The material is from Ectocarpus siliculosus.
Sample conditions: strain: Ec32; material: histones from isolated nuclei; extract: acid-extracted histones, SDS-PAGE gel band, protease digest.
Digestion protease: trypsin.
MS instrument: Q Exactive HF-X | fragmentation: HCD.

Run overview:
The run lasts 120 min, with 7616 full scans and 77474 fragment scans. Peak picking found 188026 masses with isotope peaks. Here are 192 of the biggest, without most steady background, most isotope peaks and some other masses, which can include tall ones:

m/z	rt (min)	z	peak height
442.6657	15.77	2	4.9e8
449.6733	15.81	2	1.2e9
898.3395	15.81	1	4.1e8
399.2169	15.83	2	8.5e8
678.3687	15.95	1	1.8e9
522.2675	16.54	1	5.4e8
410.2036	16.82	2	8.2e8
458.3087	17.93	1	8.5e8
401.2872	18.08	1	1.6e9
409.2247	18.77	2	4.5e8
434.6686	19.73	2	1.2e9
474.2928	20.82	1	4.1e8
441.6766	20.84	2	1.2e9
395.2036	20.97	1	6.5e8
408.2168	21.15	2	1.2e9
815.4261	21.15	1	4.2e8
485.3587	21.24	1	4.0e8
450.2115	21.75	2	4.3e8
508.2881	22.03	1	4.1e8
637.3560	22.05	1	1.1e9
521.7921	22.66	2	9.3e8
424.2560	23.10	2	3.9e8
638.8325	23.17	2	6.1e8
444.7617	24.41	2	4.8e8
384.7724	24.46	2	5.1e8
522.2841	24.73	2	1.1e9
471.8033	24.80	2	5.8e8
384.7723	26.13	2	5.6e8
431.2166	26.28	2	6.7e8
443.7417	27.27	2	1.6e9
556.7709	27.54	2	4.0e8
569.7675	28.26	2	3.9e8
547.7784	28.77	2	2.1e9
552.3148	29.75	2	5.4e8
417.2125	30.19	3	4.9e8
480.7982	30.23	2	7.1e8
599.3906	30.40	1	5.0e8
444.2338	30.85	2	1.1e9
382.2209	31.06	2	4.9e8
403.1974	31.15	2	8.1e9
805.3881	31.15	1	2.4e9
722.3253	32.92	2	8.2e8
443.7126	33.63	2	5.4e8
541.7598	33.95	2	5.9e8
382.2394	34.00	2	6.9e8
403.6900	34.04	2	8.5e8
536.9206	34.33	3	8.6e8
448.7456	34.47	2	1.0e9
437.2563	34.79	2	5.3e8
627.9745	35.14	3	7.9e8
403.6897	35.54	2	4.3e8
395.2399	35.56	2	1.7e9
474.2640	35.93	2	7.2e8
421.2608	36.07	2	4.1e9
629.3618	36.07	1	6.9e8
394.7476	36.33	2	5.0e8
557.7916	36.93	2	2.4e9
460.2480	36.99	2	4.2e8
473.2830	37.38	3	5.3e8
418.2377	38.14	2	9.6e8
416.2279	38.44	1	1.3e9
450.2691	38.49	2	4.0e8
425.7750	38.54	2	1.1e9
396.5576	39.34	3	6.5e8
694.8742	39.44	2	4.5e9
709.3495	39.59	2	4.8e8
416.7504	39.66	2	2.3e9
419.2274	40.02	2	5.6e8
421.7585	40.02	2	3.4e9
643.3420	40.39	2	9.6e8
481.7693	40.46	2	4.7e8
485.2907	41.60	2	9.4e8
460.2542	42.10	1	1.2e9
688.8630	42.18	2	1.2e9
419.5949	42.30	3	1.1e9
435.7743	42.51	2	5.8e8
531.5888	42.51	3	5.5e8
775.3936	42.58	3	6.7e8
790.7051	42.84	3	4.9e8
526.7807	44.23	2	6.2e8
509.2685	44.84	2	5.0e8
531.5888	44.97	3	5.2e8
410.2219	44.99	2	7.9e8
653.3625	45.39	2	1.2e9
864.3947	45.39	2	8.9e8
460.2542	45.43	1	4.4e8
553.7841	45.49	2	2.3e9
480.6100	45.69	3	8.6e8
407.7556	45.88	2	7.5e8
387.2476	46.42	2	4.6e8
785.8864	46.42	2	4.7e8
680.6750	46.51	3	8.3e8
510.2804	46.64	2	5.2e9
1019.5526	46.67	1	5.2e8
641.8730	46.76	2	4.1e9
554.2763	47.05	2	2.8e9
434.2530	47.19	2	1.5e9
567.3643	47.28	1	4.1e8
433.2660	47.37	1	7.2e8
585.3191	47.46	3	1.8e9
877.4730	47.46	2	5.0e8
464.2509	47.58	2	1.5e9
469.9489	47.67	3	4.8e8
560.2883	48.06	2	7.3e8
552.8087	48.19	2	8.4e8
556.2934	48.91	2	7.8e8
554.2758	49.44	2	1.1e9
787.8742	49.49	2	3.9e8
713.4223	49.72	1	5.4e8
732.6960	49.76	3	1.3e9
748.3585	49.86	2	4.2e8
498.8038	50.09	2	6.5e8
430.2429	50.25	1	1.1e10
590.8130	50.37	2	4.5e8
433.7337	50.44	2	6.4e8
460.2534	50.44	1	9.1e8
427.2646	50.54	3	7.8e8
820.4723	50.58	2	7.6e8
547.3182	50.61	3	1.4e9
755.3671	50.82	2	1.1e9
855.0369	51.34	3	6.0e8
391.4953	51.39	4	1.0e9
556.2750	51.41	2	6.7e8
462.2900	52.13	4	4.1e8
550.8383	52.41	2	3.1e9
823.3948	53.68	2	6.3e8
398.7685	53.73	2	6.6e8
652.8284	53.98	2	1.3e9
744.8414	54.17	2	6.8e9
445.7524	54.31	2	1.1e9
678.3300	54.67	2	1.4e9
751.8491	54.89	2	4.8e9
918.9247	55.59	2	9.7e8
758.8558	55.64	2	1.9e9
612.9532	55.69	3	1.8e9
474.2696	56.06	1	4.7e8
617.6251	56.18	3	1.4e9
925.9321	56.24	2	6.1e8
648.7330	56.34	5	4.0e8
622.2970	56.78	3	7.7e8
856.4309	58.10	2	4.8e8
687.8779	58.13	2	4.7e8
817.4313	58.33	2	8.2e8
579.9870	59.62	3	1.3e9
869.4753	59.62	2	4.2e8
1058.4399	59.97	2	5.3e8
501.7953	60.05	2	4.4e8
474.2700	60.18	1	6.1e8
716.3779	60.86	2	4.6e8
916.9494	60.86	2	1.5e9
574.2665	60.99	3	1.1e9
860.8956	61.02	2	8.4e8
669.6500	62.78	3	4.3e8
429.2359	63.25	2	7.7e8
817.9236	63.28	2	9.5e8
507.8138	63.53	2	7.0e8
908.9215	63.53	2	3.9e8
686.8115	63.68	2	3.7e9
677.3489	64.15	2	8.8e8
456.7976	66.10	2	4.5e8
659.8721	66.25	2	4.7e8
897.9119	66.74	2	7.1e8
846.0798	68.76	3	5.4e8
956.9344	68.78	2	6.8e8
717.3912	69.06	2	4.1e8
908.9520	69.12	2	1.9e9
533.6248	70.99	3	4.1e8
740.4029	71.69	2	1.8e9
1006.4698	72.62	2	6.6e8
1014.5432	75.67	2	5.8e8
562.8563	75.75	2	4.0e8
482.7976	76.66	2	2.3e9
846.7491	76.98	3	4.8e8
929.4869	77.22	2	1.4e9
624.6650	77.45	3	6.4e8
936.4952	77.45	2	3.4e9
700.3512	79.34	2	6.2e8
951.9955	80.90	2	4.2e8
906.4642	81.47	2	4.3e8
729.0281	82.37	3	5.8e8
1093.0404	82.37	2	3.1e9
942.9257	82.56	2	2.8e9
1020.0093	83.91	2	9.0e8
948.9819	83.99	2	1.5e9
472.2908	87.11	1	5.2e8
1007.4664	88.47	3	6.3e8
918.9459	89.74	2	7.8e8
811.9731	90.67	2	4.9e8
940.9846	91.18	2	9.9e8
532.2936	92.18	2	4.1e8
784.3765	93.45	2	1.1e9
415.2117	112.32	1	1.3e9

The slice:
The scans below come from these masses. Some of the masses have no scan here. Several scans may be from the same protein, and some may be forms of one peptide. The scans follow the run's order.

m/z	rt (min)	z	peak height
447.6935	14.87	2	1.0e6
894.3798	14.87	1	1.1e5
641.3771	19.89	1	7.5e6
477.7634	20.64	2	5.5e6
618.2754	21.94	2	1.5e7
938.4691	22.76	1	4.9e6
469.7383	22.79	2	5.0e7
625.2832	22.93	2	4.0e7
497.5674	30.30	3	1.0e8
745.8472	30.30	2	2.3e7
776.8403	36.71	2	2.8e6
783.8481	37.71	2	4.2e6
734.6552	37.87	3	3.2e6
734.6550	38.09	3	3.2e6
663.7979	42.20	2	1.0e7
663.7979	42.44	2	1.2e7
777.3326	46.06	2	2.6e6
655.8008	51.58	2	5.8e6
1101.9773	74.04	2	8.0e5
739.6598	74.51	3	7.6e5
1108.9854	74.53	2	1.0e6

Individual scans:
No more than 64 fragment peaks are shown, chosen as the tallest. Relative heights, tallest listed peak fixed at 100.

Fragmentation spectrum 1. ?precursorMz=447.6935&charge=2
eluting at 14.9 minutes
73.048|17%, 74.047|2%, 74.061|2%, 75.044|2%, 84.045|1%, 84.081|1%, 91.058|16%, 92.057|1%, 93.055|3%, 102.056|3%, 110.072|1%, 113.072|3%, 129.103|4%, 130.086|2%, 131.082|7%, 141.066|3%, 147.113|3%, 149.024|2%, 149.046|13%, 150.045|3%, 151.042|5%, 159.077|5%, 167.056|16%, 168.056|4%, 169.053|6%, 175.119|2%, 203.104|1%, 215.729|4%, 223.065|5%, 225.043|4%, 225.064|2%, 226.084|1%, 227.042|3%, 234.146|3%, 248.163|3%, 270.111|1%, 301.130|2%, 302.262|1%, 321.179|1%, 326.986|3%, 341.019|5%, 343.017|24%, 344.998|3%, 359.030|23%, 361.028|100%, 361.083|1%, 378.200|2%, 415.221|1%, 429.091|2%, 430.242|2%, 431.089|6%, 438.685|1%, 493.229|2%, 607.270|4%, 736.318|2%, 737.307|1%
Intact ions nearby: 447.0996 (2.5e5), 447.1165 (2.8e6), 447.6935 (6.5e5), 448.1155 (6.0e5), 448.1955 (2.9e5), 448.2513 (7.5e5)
Proposed peptides:
#1 GTENDGSSK, probability 0.90
Identified fragments: 147.113 = y1, 234.146 = y2, 321.179 = y3, 378.200 = y4, 493.229 = y5, 607.270 = y6, 736.318 = y7, 159.077 = b2, 129.103 = y1-H2O, 130.086 = y1-NH3, 141.066 = b2-H2O, 270.111 = b3-H2O, 131.082 = a2, 438.685 = parent-H2O(2+), 74.061 = immonium T, 84.045 = immonium E-H2O, 84.081 = immonium K-NH3, 102.056 = immonium E

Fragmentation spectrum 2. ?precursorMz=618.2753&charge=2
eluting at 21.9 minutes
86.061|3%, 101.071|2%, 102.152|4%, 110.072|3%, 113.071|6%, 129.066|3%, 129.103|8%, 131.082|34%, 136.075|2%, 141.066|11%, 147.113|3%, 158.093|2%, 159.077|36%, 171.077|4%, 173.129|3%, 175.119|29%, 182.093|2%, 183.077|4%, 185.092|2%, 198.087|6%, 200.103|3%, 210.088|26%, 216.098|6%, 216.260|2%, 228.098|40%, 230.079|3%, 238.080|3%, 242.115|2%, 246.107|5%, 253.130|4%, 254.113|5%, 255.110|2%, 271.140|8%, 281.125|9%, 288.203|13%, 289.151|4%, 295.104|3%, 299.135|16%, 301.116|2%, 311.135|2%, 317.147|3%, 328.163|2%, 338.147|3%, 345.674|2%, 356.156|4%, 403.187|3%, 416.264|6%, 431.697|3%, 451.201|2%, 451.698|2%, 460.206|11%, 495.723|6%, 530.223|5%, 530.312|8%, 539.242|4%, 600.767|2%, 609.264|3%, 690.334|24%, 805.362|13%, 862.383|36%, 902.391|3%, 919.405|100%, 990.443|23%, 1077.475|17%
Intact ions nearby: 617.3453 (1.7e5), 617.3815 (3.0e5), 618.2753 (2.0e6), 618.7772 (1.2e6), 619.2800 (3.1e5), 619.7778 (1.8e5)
Proposed peptides:
#1 GTSAGGDC(cam)NQLR, probability 0.99
Identified fragments: 175.119 = y1, 288.203 = y2, 416.264 = y3, 690.334 = y5, 805.362 = y6, 403.187 = y6(2+), 862.383 = y7, 431.697 = y7(2+), 919.405 = y8, 460.206 = y8(2+), 990.443 = y9, 495.723 = y9(2+), 1077.475 = y10, 539.242 = y10(2+), 159.077 = b2, 246.107 = b3, 317.147 = b4, 158.093 = y1-NH3, 451.201 = y8-H2O(2+), 451.698 = y8-NH3(2+), 141.066 = b2-H2O, 228.098 = b3-H2O, 299.135 = b4-H2O, 356.156 = b5-H2O, 131.082 = a2, 289.151 = a4, 129.066 = internal AG, 198.087 = internal SAG-H2O, 216.098 = internal SAG, 230.079 = internal GGD, 301.116 = internal AGGD, 101.071 = immonium Q

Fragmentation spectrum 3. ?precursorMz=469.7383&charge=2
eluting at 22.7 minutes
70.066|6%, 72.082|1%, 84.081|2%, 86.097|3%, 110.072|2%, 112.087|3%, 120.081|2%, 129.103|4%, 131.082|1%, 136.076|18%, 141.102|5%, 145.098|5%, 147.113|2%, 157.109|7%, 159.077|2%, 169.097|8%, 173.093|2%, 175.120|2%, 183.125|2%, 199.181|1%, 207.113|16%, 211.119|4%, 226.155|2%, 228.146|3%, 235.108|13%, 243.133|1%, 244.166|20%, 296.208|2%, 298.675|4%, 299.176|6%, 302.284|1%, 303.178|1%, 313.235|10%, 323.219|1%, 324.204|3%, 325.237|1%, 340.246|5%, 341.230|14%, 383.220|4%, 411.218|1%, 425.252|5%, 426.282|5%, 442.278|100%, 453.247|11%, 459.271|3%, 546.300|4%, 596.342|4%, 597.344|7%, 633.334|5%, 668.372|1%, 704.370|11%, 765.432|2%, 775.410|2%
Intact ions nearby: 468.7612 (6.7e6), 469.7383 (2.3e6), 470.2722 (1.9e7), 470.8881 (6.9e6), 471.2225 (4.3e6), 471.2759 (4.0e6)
Proposed peptides:
#1 YAASSGVAGR, probability 0.99
Identified fragments: 175.120 = y1, 303.178 = y3, 459.271 = y5, 546.300 = y6, 633.334 = y7, 704.370 = y8, 775.410 = y9, 235.108 = b2, 157.109 = y1-H2O, 207.113 = a2, 72.082 = immonium V, 112.087 = immonium R-NH3, 136.076 = immonium Y

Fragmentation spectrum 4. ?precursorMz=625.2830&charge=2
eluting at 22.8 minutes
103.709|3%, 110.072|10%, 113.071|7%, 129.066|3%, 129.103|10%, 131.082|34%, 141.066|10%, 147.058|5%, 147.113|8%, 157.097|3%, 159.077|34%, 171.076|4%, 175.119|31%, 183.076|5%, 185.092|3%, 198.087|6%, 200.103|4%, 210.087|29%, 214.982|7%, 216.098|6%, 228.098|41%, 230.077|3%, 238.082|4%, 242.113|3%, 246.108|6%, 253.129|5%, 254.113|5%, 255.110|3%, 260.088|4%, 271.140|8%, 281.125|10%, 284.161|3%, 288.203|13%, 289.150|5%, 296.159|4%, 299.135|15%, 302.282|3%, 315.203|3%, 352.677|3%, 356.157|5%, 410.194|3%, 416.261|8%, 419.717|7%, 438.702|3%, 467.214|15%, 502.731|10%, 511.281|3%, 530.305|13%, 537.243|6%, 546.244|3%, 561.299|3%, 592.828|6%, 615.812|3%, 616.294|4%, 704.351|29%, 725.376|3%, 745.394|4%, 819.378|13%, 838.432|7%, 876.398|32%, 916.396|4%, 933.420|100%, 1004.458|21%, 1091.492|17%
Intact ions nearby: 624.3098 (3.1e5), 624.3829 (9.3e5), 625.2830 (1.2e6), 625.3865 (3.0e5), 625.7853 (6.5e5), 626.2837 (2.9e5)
Compared with scan 2, this peptide measures about 14.02 Da heavier. Recurring here: that scan's b2, b3, y1, y2 and y3. Shifted by that mass, divided by the ion's charge: scan 2's y5 to 704.351, y6 to 819.378, y6(2+) to 410.194, y7 to 876.398, y7(2+) to 438.702.
Proposed peptides:
#1 GTSAGGDC(pam)NQLR, probability 0.90
Identified fragments: 175.119 = y1, 288.203 = y2, 416.261 = y3, 530.305 = y4, 704.351 = y5, 819.378 = y6, 410.194 = y6(2+), 876.398 = y7, 438.702 = y7(2+), 933.420 = y8, 467.214 = y8(2+), 1004.458 = y9, 502.731 = y9(2+), 1091.492 = y10, 546.244 = y10(2+), 159.077 = b2, 246.108 = b3, 916.396 = y8-NH3, 537.243 = y10-H2O(2+), 141.066 = b2-H2O, 228.098 = b3-H2O, 299.135 = b4-H2O, 356.157 = b5-H2O, 131.082 = a2, 129.066 = internal AG, 198.087 = internal SAG-H2O, 216.098 = internal SAG, 230.077 = internal GGD

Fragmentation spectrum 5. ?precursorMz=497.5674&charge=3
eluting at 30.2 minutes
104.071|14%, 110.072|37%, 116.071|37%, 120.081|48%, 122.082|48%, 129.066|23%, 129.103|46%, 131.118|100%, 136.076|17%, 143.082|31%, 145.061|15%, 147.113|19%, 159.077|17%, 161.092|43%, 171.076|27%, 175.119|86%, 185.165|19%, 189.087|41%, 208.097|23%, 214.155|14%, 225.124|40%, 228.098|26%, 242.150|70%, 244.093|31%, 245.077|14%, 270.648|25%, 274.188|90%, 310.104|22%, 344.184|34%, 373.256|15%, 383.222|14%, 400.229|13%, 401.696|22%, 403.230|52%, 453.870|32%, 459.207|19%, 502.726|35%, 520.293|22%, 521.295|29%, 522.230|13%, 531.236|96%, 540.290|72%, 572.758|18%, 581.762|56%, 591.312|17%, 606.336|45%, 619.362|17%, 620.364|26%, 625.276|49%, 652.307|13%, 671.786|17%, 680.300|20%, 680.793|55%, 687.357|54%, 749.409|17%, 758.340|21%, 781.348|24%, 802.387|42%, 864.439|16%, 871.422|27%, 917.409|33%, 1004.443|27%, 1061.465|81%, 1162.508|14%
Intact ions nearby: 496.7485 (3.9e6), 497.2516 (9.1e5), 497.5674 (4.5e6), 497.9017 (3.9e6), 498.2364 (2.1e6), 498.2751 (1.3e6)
Proposed peptides:
#1 IQSTGSDDFHEVR, probability 0.99
Identified fragments: 175.119 = y1, 274.188 = y2, 403.230 = y3, 540.290 = y4, 270.648 = y4(2+), 687.357 = y5, 344.184 = y5(2+), 802.387 = y6, 401.696 = y6(2+), 917.409 = y7, 459.207 = y7(2+), 1004.443 = y8, 502.726 = y8(2+), 1061.465 = y9, 531.236 = y9(2+), 1162.508 = y10, 581.762 = y10(2+), 625.276 = y11(2+), 242.150 = b2, 522.230 = y9-H2O(2+), 572.758 = y10-H2O(2+), 680.300 = y12-H2O(2+), 680.793 = y12-NH3(2+), 225.124 = b2-NH3, 214.155 = a2, 145.061 = internal GS, 159.077 = internal TG, 161.092 = internal ST-CO, 171.076 = internal ST-H2O, 189.087 = internal ST, 110.072 = immonium H, 120.081 = immonium F
Probable second peptide in the scan: AGDEVM(ox)VVR (2+), giving 129.066 = b2, 244.093 = b3, 373.256 = y3, 520.293 = y4, 619.362 = y5

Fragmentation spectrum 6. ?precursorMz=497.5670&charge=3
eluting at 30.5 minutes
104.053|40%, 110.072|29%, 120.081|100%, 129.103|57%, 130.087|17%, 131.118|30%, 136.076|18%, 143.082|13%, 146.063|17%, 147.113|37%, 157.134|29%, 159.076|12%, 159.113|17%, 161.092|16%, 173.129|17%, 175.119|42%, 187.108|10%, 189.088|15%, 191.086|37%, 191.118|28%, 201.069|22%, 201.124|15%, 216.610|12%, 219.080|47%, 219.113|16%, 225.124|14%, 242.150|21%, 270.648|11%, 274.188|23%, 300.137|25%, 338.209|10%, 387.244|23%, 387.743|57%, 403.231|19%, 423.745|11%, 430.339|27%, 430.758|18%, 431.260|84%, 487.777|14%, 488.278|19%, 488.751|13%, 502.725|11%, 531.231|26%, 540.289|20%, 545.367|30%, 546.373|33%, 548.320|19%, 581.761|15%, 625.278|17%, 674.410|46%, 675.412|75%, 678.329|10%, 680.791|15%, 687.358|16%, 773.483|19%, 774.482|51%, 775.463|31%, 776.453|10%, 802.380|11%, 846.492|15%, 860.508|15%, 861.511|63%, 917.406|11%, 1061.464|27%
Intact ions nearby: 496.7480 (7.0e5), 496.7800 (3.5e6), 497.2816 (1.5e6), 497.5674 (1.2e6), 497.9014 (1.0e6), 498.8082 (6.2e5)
Same precursor as scan 5 and at about the same time. Recurring here: that scan's y5, y6, y7, y8(2+), y9, y9(2+), y10(2+) and y11(2+).
Proposed peptides:
#1 IQSTGSDDFHEVR, probability 0.99
Identified fragments: 175.119 = y1, 274.188 = y2, 403.231 = y3, 540.289 = y4, 270.648 = y4(2+), 687.358 = y5, 802.380 = y6, 917.406 = y7, 502.725 = y8(2+), 1061.464 = y9, 531.231 = y9(2+), 581.761 = y10(2+), 625.278 = y11(2+), 242.150 = b2, 680.791 = y12-NH3(2+), 225.124 = b2-NH3, 110.072 = immonium H, 120.081 = immonium F

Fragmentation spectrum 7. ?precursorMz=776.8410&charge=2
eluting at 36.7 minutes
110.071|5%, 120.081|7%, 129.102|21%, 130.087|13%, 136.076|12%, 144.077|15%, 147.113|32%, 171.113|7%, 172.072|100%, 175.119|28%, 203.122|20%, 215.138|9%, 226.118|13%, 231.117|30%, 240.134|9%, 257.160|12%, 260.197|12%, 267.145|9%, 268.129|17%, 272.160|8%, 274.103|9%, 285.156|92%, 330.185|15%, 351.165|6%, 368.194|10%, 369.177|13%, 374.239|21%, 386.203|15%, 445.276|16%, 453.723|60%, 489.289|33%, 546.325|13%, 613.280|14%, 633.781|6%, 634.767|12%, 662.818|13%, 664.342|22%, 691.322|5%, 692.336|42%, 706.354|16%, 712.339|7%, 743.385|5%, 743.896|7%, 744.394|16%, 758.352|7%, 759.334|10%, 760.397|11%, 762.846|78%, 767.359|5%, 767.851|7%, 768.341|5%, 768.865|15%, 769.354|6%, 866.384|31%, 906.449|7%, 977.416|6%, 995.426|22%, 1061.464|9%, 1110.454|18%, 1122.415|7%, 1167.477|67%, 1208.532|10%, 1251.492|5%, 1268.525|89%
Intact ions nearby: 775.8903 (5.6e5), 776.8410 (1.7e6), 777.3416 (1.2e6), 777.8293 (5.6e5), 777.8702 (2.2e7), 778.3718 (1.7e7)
Proposed peptides:
#1 NGLTGDEC(cam)C(cam)TANIK, probability 0.99
Identified fragments: 147.113 = y1, 260.197 = y2, 374.239 = y3, 445.276 = y4, 546.325 = y5, 706.354 = y6, 866.384 = y7, 995.426 = y8, 1110.454 = y9, 1167.477 = y10, 1268.525 = y11, 634.767 = y11(2+), 172.072 = b2, 285.156 = b3, 386.203 = b4, 129.102 = y1-H2O, 130.087 = y1-NH3, 977.416 = y8-H2O, 1251.492 = y11-NH3, 267.145 = b3-H2O, 268.129 = b3-NH3, 368.194 = b4-H2O, 369.177 = b4-NH3, 144.077 = a2, 257.160 = a3, 171.113 = internal GL, 215.138 = internal LT, 272.160 = internal GLT, 274.103 = internal TGD

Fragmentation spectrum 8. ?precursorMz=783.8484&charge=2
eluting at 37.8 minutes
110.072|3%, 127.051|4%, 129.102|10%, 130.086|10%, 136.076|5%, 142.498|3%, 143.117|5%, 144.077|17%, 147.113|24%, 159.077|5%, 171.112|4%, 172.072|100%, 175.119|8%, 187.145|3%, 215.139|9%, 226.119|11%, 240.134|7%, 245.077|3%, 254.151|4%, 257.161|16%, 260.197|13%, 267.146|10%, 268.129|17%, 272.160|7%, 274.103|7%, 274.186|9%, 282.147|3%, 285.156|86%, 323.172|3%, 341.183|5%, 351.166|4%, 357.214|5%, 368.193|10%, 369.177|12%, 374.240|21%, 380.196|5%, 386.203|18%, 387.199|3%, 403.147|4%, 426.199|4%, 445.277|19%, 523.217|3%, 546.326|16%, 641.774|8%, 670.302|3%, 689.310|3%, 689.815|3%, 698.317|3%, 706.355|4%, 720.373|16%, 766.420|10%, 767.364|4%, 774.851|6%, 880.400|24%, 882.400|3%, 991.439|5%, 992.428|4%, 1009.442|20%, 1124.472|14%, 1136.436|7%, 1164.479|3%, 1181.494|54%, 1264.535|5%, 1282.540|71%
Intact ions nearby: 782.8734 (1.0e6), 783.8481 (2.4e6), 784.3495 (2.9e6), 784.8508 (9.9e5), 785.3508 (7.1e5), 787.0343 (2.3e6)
Relative to scan 7, the neutral mass is about 14.01 Da heavier. Shared peaks include that scan's b2, b3, b4, y1, y2, y3, y4 and y5. Moved by the same mass: scan 7's y6 to 720.373, y7 to 880.400, y8 to 1009.442, y9 to 1124.472, y10 to 1181.494.
Proposed peptides:
#1 NGLTGDEC(cam)C(pam)TANIK, probability 0.90
Identified fragments: 147.113 = y1, 260.197 = y2, 374.240 = y3, 445.277 = y4, 546.326 = y5, 720.373 = y6, 880.400 = y7, 1009.442 = y8, 1124.472 = y9, 1181.494 = y10, 1282.540 = y11, 641.774 = y11(2+), 698.317 = y12(2+), 172.072 = b2, 285.156 = b3, 386.203 = b4, 129.102 = y1-H2O, 130.086 = y1-NH3, 357.214 = y3-NH3, 991.439 = y8-H2O, 1264.535 = y11-H2O, 689.310 = y12-H2O(2+), 267.146 = b3-H2O, 268.129 = b3-NH3, 368.193 = b4-H2O, 369.177 = b4-NH3, 426.199 = b5-NH3, 144.077 = a2, 257.161 = a3, 774.851 = parent-H2O(2+), 143.117 = internal GL-CO, 159.077 = internal TG, 171.112 = internal GL, 187.145 = internal LT-CO, 215.139 = internal LT, 245.077 = internal DE, 254.151 = internal GLT-H2O, 272.160 = internal GLT, 274.103 = internal TGD, 403.147 = internal TGDE, 689.815 = y12-H2O(2+) 13C

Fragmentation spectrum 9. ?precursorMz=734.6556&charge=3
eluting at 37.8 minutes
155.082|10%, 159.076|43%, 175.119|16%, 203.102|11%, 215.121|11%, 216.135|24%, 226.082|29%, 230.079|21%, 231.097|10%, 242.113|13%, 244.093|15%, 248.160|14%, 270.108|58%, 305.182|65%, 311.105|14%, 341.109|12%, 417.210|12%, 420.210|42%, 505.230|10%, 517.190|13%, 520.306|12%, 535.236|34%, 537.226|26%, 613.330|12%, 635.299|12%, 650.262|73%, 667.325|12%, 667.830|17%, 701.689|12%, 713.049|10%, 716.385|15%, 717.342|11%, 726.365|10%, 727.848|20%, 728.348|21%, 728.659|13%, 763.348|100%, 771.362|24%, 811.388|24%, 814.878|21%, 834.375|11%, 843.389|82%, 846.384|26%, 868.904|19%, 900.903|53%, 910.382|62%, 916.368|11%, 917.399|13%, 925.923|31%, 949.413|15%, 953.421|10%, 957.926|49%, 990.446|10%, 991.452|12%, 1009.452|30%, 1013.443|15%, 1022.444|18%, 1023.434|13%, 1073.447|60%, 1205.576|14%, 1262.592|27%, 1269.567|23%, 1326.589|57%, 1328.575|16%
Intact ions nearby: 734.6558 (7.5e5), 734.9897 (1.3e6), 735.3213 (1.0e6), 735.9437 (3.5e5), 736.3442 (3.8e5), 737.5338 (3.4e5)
Proposed peptides:
#1 GTENDGSSKGPVYM(ox)LDDDGTK, probability 0.99
Identified fragments: 248.160 = y2, 305.182 = y3, 420.210 = y4, 535.236 = y5, 650.262 = y6, 763.348 = y7, 910.382 = y8, 1073.447 = y9, 537.226 = y9(2+), 1269.567 = y11, 1326.589 = y12, 727.848 = y13(2+), 771.362 = y14(2+), 814.878 = y15(2+), 843.389 = y16(2+), 900.903 = y17(2+), 957.926 = y18(2+), 1022.444 = y19(2+), 159.076 = b2, 517.190 = b5, 846.384 = y8-CH4SO, 1009.452 = y9-CH4SO, 505.230 = y9-CH4SO(2+), 1205.576 = y11-CH4SO, 1262.592 = y12-CH4SO, 811.388 = y16-CH4SO(2+), 868.904 = y17-CH4SO(2+), 925.923 = y18-CH4SO(2+), 949.413 = y18-NH3(2+), 990.446 = y19-CH4SO(2+), 1013.443 = y19-H2O(2+), 270.108 = b3-H2O, 916.368 = b10-NH3, 728.659 = parent-H2O(3+), 155.082 = internal GP, 203.102 = internal TE-CO, 216.135 = internal SK, 226.082 = internal EN-H2O, 230.079 = internal ND, 231.097 = internal TE, 244.093 = internal EN, 311.105 = internal YM(ox), 417.210 = internal GPVY, 728.348 = y13(2+) 13C

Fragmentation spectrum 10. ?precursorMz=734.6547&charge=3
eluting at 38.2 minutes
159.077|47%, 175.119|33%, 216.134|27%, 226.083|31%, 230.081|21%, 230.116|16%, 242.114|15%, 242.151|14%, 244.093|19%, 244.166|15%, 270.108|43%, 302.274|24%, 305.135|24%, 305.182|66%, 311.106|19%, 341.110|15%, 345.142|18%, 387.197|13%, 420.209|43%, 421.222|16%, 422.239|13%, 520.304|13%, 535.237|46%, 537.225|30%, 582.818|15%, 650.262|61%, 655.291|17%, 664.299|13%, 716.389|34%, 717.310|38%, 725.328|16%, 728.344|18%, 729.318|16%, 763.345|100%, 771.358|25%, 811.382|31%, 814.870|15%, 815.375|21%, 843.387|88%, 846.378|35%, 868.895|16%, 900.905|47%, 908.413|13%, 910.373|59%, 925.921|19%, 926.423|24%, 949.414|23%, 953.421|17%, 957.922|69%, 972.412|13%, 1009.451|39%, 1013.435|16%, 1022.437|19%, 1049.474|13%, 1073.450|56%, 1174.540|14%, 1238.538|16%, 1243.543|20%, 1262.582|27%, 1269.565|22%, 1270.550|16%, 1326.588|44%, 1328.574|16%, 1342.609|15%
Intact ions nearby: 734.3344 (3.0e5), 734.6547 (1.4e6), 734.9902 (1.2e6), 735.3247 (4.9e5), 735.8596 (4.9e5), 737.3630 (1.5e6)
The same precursor as scan 9 and at about the same time. Shared peaks include that scan's y11, y12, y14(2+), y15(2+), y16(2+), y17(2+), y18(2+) and y19(2+).
Proposed peptides:
#1 GTENDGSSKGPVYM(ox)LDDDGTK, probability 0.99
Identified fragments: 305.182 = y3, 420.209 = y4, 535.237 = y5, 650.262 = y6, 763.345 = y7, 910.373 = y8, 1073.450 = y9, 537.225 = y9(2+), 1269.565 = y11, 1326.588 = y12, 771.358 = y14(2+), 814.870 = y15(2+), 843.387 = y16(2+), 900.905 = y17(2+), 957.922 = y18(2+), 1022.437 = y19(2+), 159.077 = b2, 846.378 = y8-CH4SO, 1009.451 = y9-CH4SO, 1262.582 = y12-CH4SO, 655.291 = y12-NH3(2+), 868.895 = y17-CH4SO(2+), 925.921 = y18-CH4SO(2+), 949.414 = y18-NH3(2+), 270.108 = b3-H2O, 216.134 = internal SK, 226.083 = internal EN-H2O, 244.093 = internal EN, 311.106 = internal YM(ox), 345.142 = internal TEN, 815.375 = y15(2+) 13C, 926.423 = y18-CH4SO(2+) 13C

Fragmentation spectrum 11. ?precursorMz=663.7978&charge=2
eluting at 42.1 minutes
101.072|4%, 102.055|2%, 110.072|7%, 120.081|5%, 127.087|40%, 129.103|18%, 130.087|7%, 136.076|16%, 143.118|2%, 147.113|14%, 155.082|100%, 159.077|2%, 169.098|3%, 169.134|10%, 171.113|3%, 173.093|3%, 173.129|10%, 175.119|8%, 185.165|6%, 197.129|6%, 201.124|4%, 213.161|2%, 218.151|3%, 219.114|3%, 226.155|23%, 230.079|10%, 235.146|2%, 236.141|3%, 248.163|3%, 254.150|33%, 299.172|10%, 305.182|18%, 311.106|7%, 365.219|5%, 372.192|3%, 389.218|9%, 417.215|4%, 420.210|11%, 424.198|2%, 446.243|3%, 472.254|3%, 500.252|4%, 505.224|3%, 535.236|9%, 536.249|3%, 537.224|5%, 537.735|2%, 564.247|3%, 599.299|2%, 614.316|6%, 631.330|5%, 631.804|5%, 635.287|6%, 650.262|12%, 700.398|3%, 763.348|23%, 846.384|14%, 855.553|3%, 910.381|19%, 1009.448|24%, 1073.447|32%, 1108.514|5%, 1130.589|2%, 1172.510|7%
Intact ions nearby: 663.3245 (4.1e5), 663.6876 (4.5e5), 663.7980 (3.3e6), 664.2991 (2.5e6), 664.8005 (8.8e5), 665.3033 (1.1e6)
Relative to scan 10, this peptide measures about 875.36 Da lighter. Recurring here: that scan's y3, y4, y5, y6, y7, y8, y9 and y9(2+).
Proposed peptides:
#1 GPVYM(ox)LDDDGTK, probability 0.99
Identified fragments: 147.113 = y1, 248.163 = y2, 305.182 = y3, 420.210 = y4, 535.236 = y5, 650.262 = y6, 763.348 = y7, 910.381 = y8, 1073.447 = y9, 537.224 = y9(2+), 1172.510 = y10, 635.287 = y11(2+), 155.082 = b2, 254.150 = b3, 417.215 = b4, 564.247 = b5, 129.103 = y1-H2O, 130.087 = y1-NH3, 846.384 = y8-CH4SO, 1009.448 = y9-CH4SO, 505.224 = y9-CH4SO(2+), 1108.514 = y10-CH4SO, 236.141 = b3-H2O, 500.252 = b5-CH4SO, 127.087 = a2, 226.155 = a3, 389.218 = a4, 631.804 = parent-CH4SO(2+), 159.077 = internal GT, 169.134 = internal PV-CO, 197.129 = internal PV, 311.106 = internal YM(ox), 136.076 = immonium Y

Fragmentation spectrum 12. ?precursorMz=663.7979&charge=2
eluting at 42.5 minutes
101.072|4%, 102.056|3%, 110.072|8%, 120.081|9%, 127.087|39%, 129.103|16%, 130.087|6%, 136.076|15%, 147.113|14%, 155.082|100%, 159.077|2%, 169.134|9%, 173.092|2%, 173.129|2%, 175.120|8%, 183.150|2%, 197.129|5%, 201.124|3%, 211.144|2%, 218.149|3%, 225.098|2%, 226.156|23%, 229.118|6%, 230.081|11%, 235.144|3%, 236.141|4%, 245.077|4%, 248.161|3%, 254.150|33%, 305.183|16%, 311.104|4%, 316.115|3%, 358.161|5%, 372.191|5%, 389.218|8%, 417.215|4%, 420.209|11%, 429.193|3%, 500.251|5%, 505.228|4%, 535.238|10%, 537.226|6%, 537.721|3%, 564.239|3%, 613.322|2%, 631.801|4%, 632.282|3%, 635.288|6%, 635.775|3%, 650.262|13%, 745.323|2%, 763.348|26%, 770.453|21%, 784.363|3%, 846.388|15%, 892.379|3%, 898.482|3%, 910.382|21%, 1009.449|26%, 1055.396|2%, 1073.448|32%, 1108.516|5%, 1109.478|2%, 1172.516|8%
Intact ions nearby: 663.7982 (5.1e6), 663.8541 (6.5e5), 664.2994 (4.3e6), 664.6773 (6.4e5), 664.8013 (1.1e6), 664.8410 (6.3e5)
The same precursor as scan 11 and at about the same time. Shared peaks include that scan's y5, y6, y7, y8, y9, y9(2+), y10 and y11(2+).
Proposed peptides:
#1 GPVYM(ox)LDDDGTK, probability 0.99
Identified fragments: 147.113 = y1, 248.161 = y2, 305.183 = y3, 420.209 = y4, 535.238 = y5, 650.262 = y6, 763.348 = y7, 910.382 = y8, 1073.448 = y9, 537.226 = y9(2+), 1172.516 = y10, 635.288 = y11(2+), 155.082 = b2, 254.150 = b3, 417.215 = b4, 129.103 = y1-H2O, 130.087 = y1-NH3, 846.388 = y8-CH4SO, 892.379 = y8-H2O, 1009.449 = y9-CH4SO, 505.228 = y9-CH4SO(2+), 1108.516 = y10-CH4SO, 236.141 = b3-H2O, 500.251 = b5-CH4SO, 127.087 = a2, 226.156 = a3, 389.218 = a4, 631.801 = parent-CH4SO(2+), 159.077 = internal GT, 169.134 = internal PV-CO, 197.129 = internal PV, 201.124 = internal LD-CO, 229.118 = internal LD, 136.076 = immonium Y

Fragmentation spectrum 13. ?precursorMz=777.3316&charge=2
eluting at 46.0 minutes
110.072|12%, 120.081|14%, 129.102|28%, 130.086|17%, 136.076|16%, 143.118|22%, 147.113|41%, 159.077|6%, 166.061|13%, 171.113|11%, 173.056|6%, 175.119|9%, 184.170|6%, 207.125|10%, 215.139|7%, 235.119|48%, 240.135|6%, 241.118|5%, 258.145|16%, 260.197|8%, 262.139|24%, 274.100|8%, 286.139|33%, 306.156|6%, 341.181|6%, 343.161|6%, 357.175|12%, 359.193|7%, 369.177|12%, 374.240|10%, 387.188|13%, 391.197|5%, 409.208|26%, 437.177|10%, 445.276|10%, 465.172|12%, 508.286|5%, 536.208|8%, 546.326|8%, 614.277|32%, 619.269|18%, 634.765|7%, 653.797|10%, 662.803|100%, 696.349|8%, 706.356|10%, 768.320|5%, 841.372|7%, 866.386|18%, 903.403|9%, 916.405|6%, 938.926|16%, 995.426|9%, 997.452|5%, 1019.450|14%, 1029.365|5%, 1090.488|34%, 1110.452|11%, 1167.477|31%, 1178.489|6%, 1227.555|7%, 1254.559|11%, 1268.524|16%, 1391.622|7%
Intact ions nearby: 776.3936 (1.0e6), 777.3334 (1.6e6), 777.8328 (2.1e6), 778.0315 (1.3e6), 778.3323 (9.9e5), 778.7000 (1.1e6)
Compared with scan 7, the neutral mass is about 0.98 Da heavier. Recurring here: scan 7's y5, y6, y7, y8, y9, y10, y11 and y11(2+). Moved by the same mass: that scan's b2 to 173.056, b3 to 286.139, b4 to 387.188.
Proposed peptides:
#1 N(deam)GLTGDEC(cam)C(cam)TANIK, probability 0.98
Identified fragments: 147.113 = y1, 260.197 = y2, 374.240 = y3, 445.276 = y4, 546.326 = y5, 706.356 = y6, 866.386 = y7, 995.426 = y8, 1110.452 = y9, 1167.477 = y10, 1268.524 = y11, 634.765 = y11(2+), 173.056 = b2, 286.139 = b3, 387.188 = b4, 129.102 = y1-H2O, 130.086 = y1-NH3, 369.177 = b4-H2O, 258.145 = a3, 359.193 = a4, 768.320 = parent-H2O(2+)

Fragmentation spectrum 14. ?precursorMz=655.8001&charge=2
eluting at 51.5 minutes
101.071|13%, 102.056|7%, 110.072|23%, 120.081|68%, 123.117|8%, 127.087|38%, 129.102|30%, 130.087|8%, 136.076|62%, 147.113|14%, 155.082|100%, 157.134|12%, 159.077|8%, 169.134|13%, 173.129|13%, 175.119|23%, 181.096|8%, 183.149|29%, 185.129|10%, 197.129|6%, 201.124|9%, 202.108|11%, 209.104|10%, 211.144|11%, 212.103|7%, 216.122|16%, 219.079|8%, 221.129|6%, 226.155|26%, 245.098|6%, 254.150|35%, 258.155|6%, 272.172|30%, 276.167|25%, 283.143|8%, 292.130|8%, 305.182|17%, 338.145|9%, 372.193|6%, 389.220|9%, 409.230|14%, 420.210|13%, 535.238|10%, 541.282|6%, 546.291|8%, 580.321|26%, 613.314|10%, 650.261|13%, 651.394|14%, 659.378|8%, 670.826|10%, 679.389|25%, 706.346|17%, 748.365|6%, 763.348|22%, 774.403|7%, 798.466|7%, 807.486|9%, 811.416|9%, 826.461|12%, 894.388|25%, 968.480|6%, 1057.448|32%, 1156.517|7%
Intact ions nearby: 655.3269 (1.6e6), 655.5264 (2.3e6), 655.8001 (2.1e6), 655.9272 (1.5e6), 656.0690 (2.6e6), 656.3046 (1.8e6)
Against scan 11, this peptide measures about 16.00 Da lighter. Recurring here: that scan's b2, b3, y1, y3, y4, y5, y6 and y7. Moved by the same mass: scan 11's y8 to 894.388, y9 to 1057.448, y10 to 1156.517.
Proposed peptides:
#1 GPVYMLDDDGTK, probability 0.99
Identified fragments: 147.113 = y1, 305.182 = y3, 420.210 = y4, 535.238 = y5, 650.261 = y6, 763.348 = y7, 894.388 = y8, 1057.448 = y9, 1156.517 = y10, 155.082 = b2, 254.150 = b3, 129.102 = y1-H2O, 130.087 = y1-NH3, 127.087 = a2, 226.155 = a3, 136.076 = immonium Y

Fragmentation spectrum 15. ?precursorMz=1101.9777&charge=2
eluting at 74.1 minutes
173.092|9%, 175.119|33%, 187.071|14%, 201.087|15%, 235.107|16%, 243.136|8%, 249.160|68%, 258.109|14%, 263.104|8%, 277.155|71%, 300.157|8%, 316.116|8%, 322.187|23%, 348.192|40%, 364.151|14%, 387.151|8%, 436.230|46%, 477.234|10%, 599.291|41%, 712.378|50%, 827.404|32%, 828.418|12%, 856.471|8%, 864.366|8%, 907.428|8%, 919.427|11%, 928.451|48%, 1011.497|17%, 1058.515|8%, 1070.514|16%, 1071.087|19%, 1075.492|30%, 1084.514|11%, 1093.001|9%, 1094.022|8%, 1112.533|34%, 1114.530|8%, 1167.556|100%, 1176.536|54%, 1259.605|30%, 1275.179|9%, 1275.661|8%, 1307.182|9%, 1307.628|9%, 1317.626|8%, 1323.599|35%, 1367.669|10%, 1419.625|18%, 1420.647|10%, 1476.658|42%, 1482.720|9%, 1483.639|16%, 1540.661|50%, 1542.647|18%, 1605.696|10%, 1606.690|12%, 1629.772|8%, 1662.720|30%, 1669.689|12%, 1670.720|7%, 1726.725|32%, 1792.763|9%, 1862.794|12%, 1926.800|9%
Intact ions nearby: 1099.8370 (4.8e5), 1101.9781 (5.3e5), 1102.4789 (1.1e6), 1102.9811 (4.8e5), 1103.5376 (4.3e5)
Proposed peptides:
#1 LYAEGEGC(cam)FTM(ox)TDLYNFR, probability 0.99
Identified fragments: 175.119 = y1, 322.187 = y2, 436.230 = y3, 599.291 = y4, 712.378 = y5, 827.404 = y6, 928.451 = y7, 1075.492 = y8, 1176.536 = y9, 1323.599 = y10, 1483.639 = y11, 1540.661 = y12, 1669.689 = y13, 1726.725 = y14, 1926.800 = y16, 277.155 = b2, 348.192 = b3, 477.234 = b4, 1112.533 = y9-CH4SO, 1259.605 = y10-CH4SO, 1476.658 = y12-CH4SO, 1605.696 = y13-CH4SO, 1662.720 = y14-CH4SO, 1862.794 = y16-CH4SO, 249.160 = a2, 173.092 = internal AE-CO, 187.071 = internal EG, 201.087 = internal AE, 235.107 = internal YA, 258.109 = internal AEG, 316.116 = internal EGE, 364.151 = internal YAE, 387.151 = internal AEGE, 1606.690 = y13-CH4SO 13C

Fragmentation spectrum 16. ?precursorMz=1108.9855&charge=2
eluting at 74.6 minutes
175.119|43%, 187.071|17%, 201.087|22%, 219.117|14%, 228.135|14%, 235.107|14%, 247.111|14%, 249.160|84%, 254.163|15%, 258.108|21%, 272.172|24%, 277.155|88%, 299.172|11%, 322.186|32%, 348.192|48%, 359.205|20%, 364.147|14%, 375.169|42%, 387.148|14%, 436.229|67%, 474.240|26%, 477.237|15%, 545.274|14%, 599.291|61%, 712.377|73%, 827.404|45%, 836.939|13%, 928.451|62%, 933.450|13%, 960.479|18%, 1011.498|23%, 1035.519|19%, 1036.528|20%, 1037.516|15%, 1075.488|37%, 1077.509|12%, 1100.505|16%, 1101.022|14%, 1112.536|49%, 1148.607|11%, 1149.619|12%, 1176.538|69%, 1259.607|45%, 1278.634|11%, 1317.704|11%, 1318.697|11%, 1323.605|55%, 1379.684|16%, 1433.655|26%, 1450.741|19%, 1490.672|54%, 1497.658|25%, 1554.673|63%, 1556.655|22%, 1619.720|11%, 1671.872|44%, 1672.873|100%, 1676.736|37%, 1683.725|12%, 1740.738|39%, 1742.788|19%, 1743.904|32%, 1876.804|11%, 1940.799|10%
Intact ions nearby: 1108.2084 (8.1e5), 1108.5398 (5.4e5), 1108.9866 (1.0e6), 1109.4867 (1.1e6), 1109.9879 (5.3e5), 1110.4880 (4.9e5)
Against scan 15, the neutral mass is about 14.02 Da heavier. The peaks in common include scan 15's y3, y4, y5, y6, y7, y8, y9 and y10. Moved by the same mass: scan 15's y11 to 1497.658, y12 to 1554.673, y13 to 1683.725, y14 to 1740.738, y16 to 1940.799.
Proposed peptides:
#1 LYAEGEGC(pam)FTM(ox)TDLYNFR, probability 0.90
Identified fragments: 175.119 = y1, 322.186 = y2, 436.229 = y3, 599.291 = y4, 712.377 = y5, 827.404 = y6, 928.451 = y7, 1075.488 = y8, 1176.538 = y9, 1323.605 = y10, 1497.658 = y11, 1554.673 = y12, 1683.725 = y13, 1740.738 = y14, 1940.799 = y16, 277.155 = b2, 348.192 = b3, 477.237 = b4, 1112.536 = y9-CH4SO, 1259.607 = y10-CH4SO, 1433.655 = y11-CH4SO, 1490.672 = y12-CH4SO, 1619.720 = y13-CH4SO, 1676.736 = y14-CH4SO, 249.160 = a2, 187.071 = internal EG, 201.087 = internal AE, 235.107 = internal YA, 258.108 = internal AEG, 387.148 = internal AEGE

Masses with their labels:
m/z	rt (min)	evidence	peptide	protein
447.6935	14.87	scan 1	GTENDGSSK	MEP4
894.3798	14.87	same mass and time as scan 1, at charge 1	GTENDGSSK	MEP4
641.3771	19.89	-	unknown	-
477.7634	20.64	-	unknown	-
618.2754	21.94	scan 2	GTSAGGDC(cam)NQLR	MEP4
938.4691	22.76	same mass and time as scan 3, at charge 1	YAASSGVAGR	MEP4
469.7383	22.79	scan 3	YAASSGVAGR	MEP4
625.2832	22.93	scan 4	GTSAGGDC(pam)NQLR	MEP4
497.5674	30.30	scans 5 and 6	IQSTGSDDFHEVR	MEP4
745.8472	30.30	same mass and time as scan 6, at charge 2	IQSTGSDDFHEVR	MEP4
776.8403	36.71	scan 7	NGLTGDEC(cam)C(cam)TANIK	MEP4
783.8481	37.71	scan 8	NGLTGDEC(cam)C(pam)TANIK	MEP4
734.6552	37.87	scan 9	GTENDGSSKGPVYM(ox)LDDDGTK	MEP4
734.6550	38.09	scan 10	GTENDGSSKGPVYM(ox)LDDDGTK	MEP4
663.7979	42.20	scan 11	GPVYM(ox)LDDDGTK	MEP4
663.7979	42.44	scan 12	GPVYM(ox)LDDDGTK	MEP4
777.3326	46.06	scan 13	N(deam)GLTGDEC(cam)C(cam)TANIK	MEP4
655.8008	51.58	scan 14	GPVYMLDDDGTK	MEP4
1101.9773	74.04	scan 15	LYAEGEGC(cam)FTM(ox)TDLYNFR	MEP4
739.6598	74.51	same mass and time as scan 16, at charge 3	LYAEGEGC(pam)FTM(ox)TDLYNFR	MEP4
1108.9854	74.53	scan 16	LYAEGEGC(pam)FTM(ox)TDLYNFR	MEP4

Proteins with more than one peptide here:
- Scans 1, 2, 3, 4, 5, 6, 7, 8, 9, 10, 11, 12, 13, 14, 15 and 16: 8 peptides of Mannuronan C-5-epimerase 4 (MEP4, D8LC73). These scans cover residues 127-140, 432-480 and 509-533 of its 885 residues.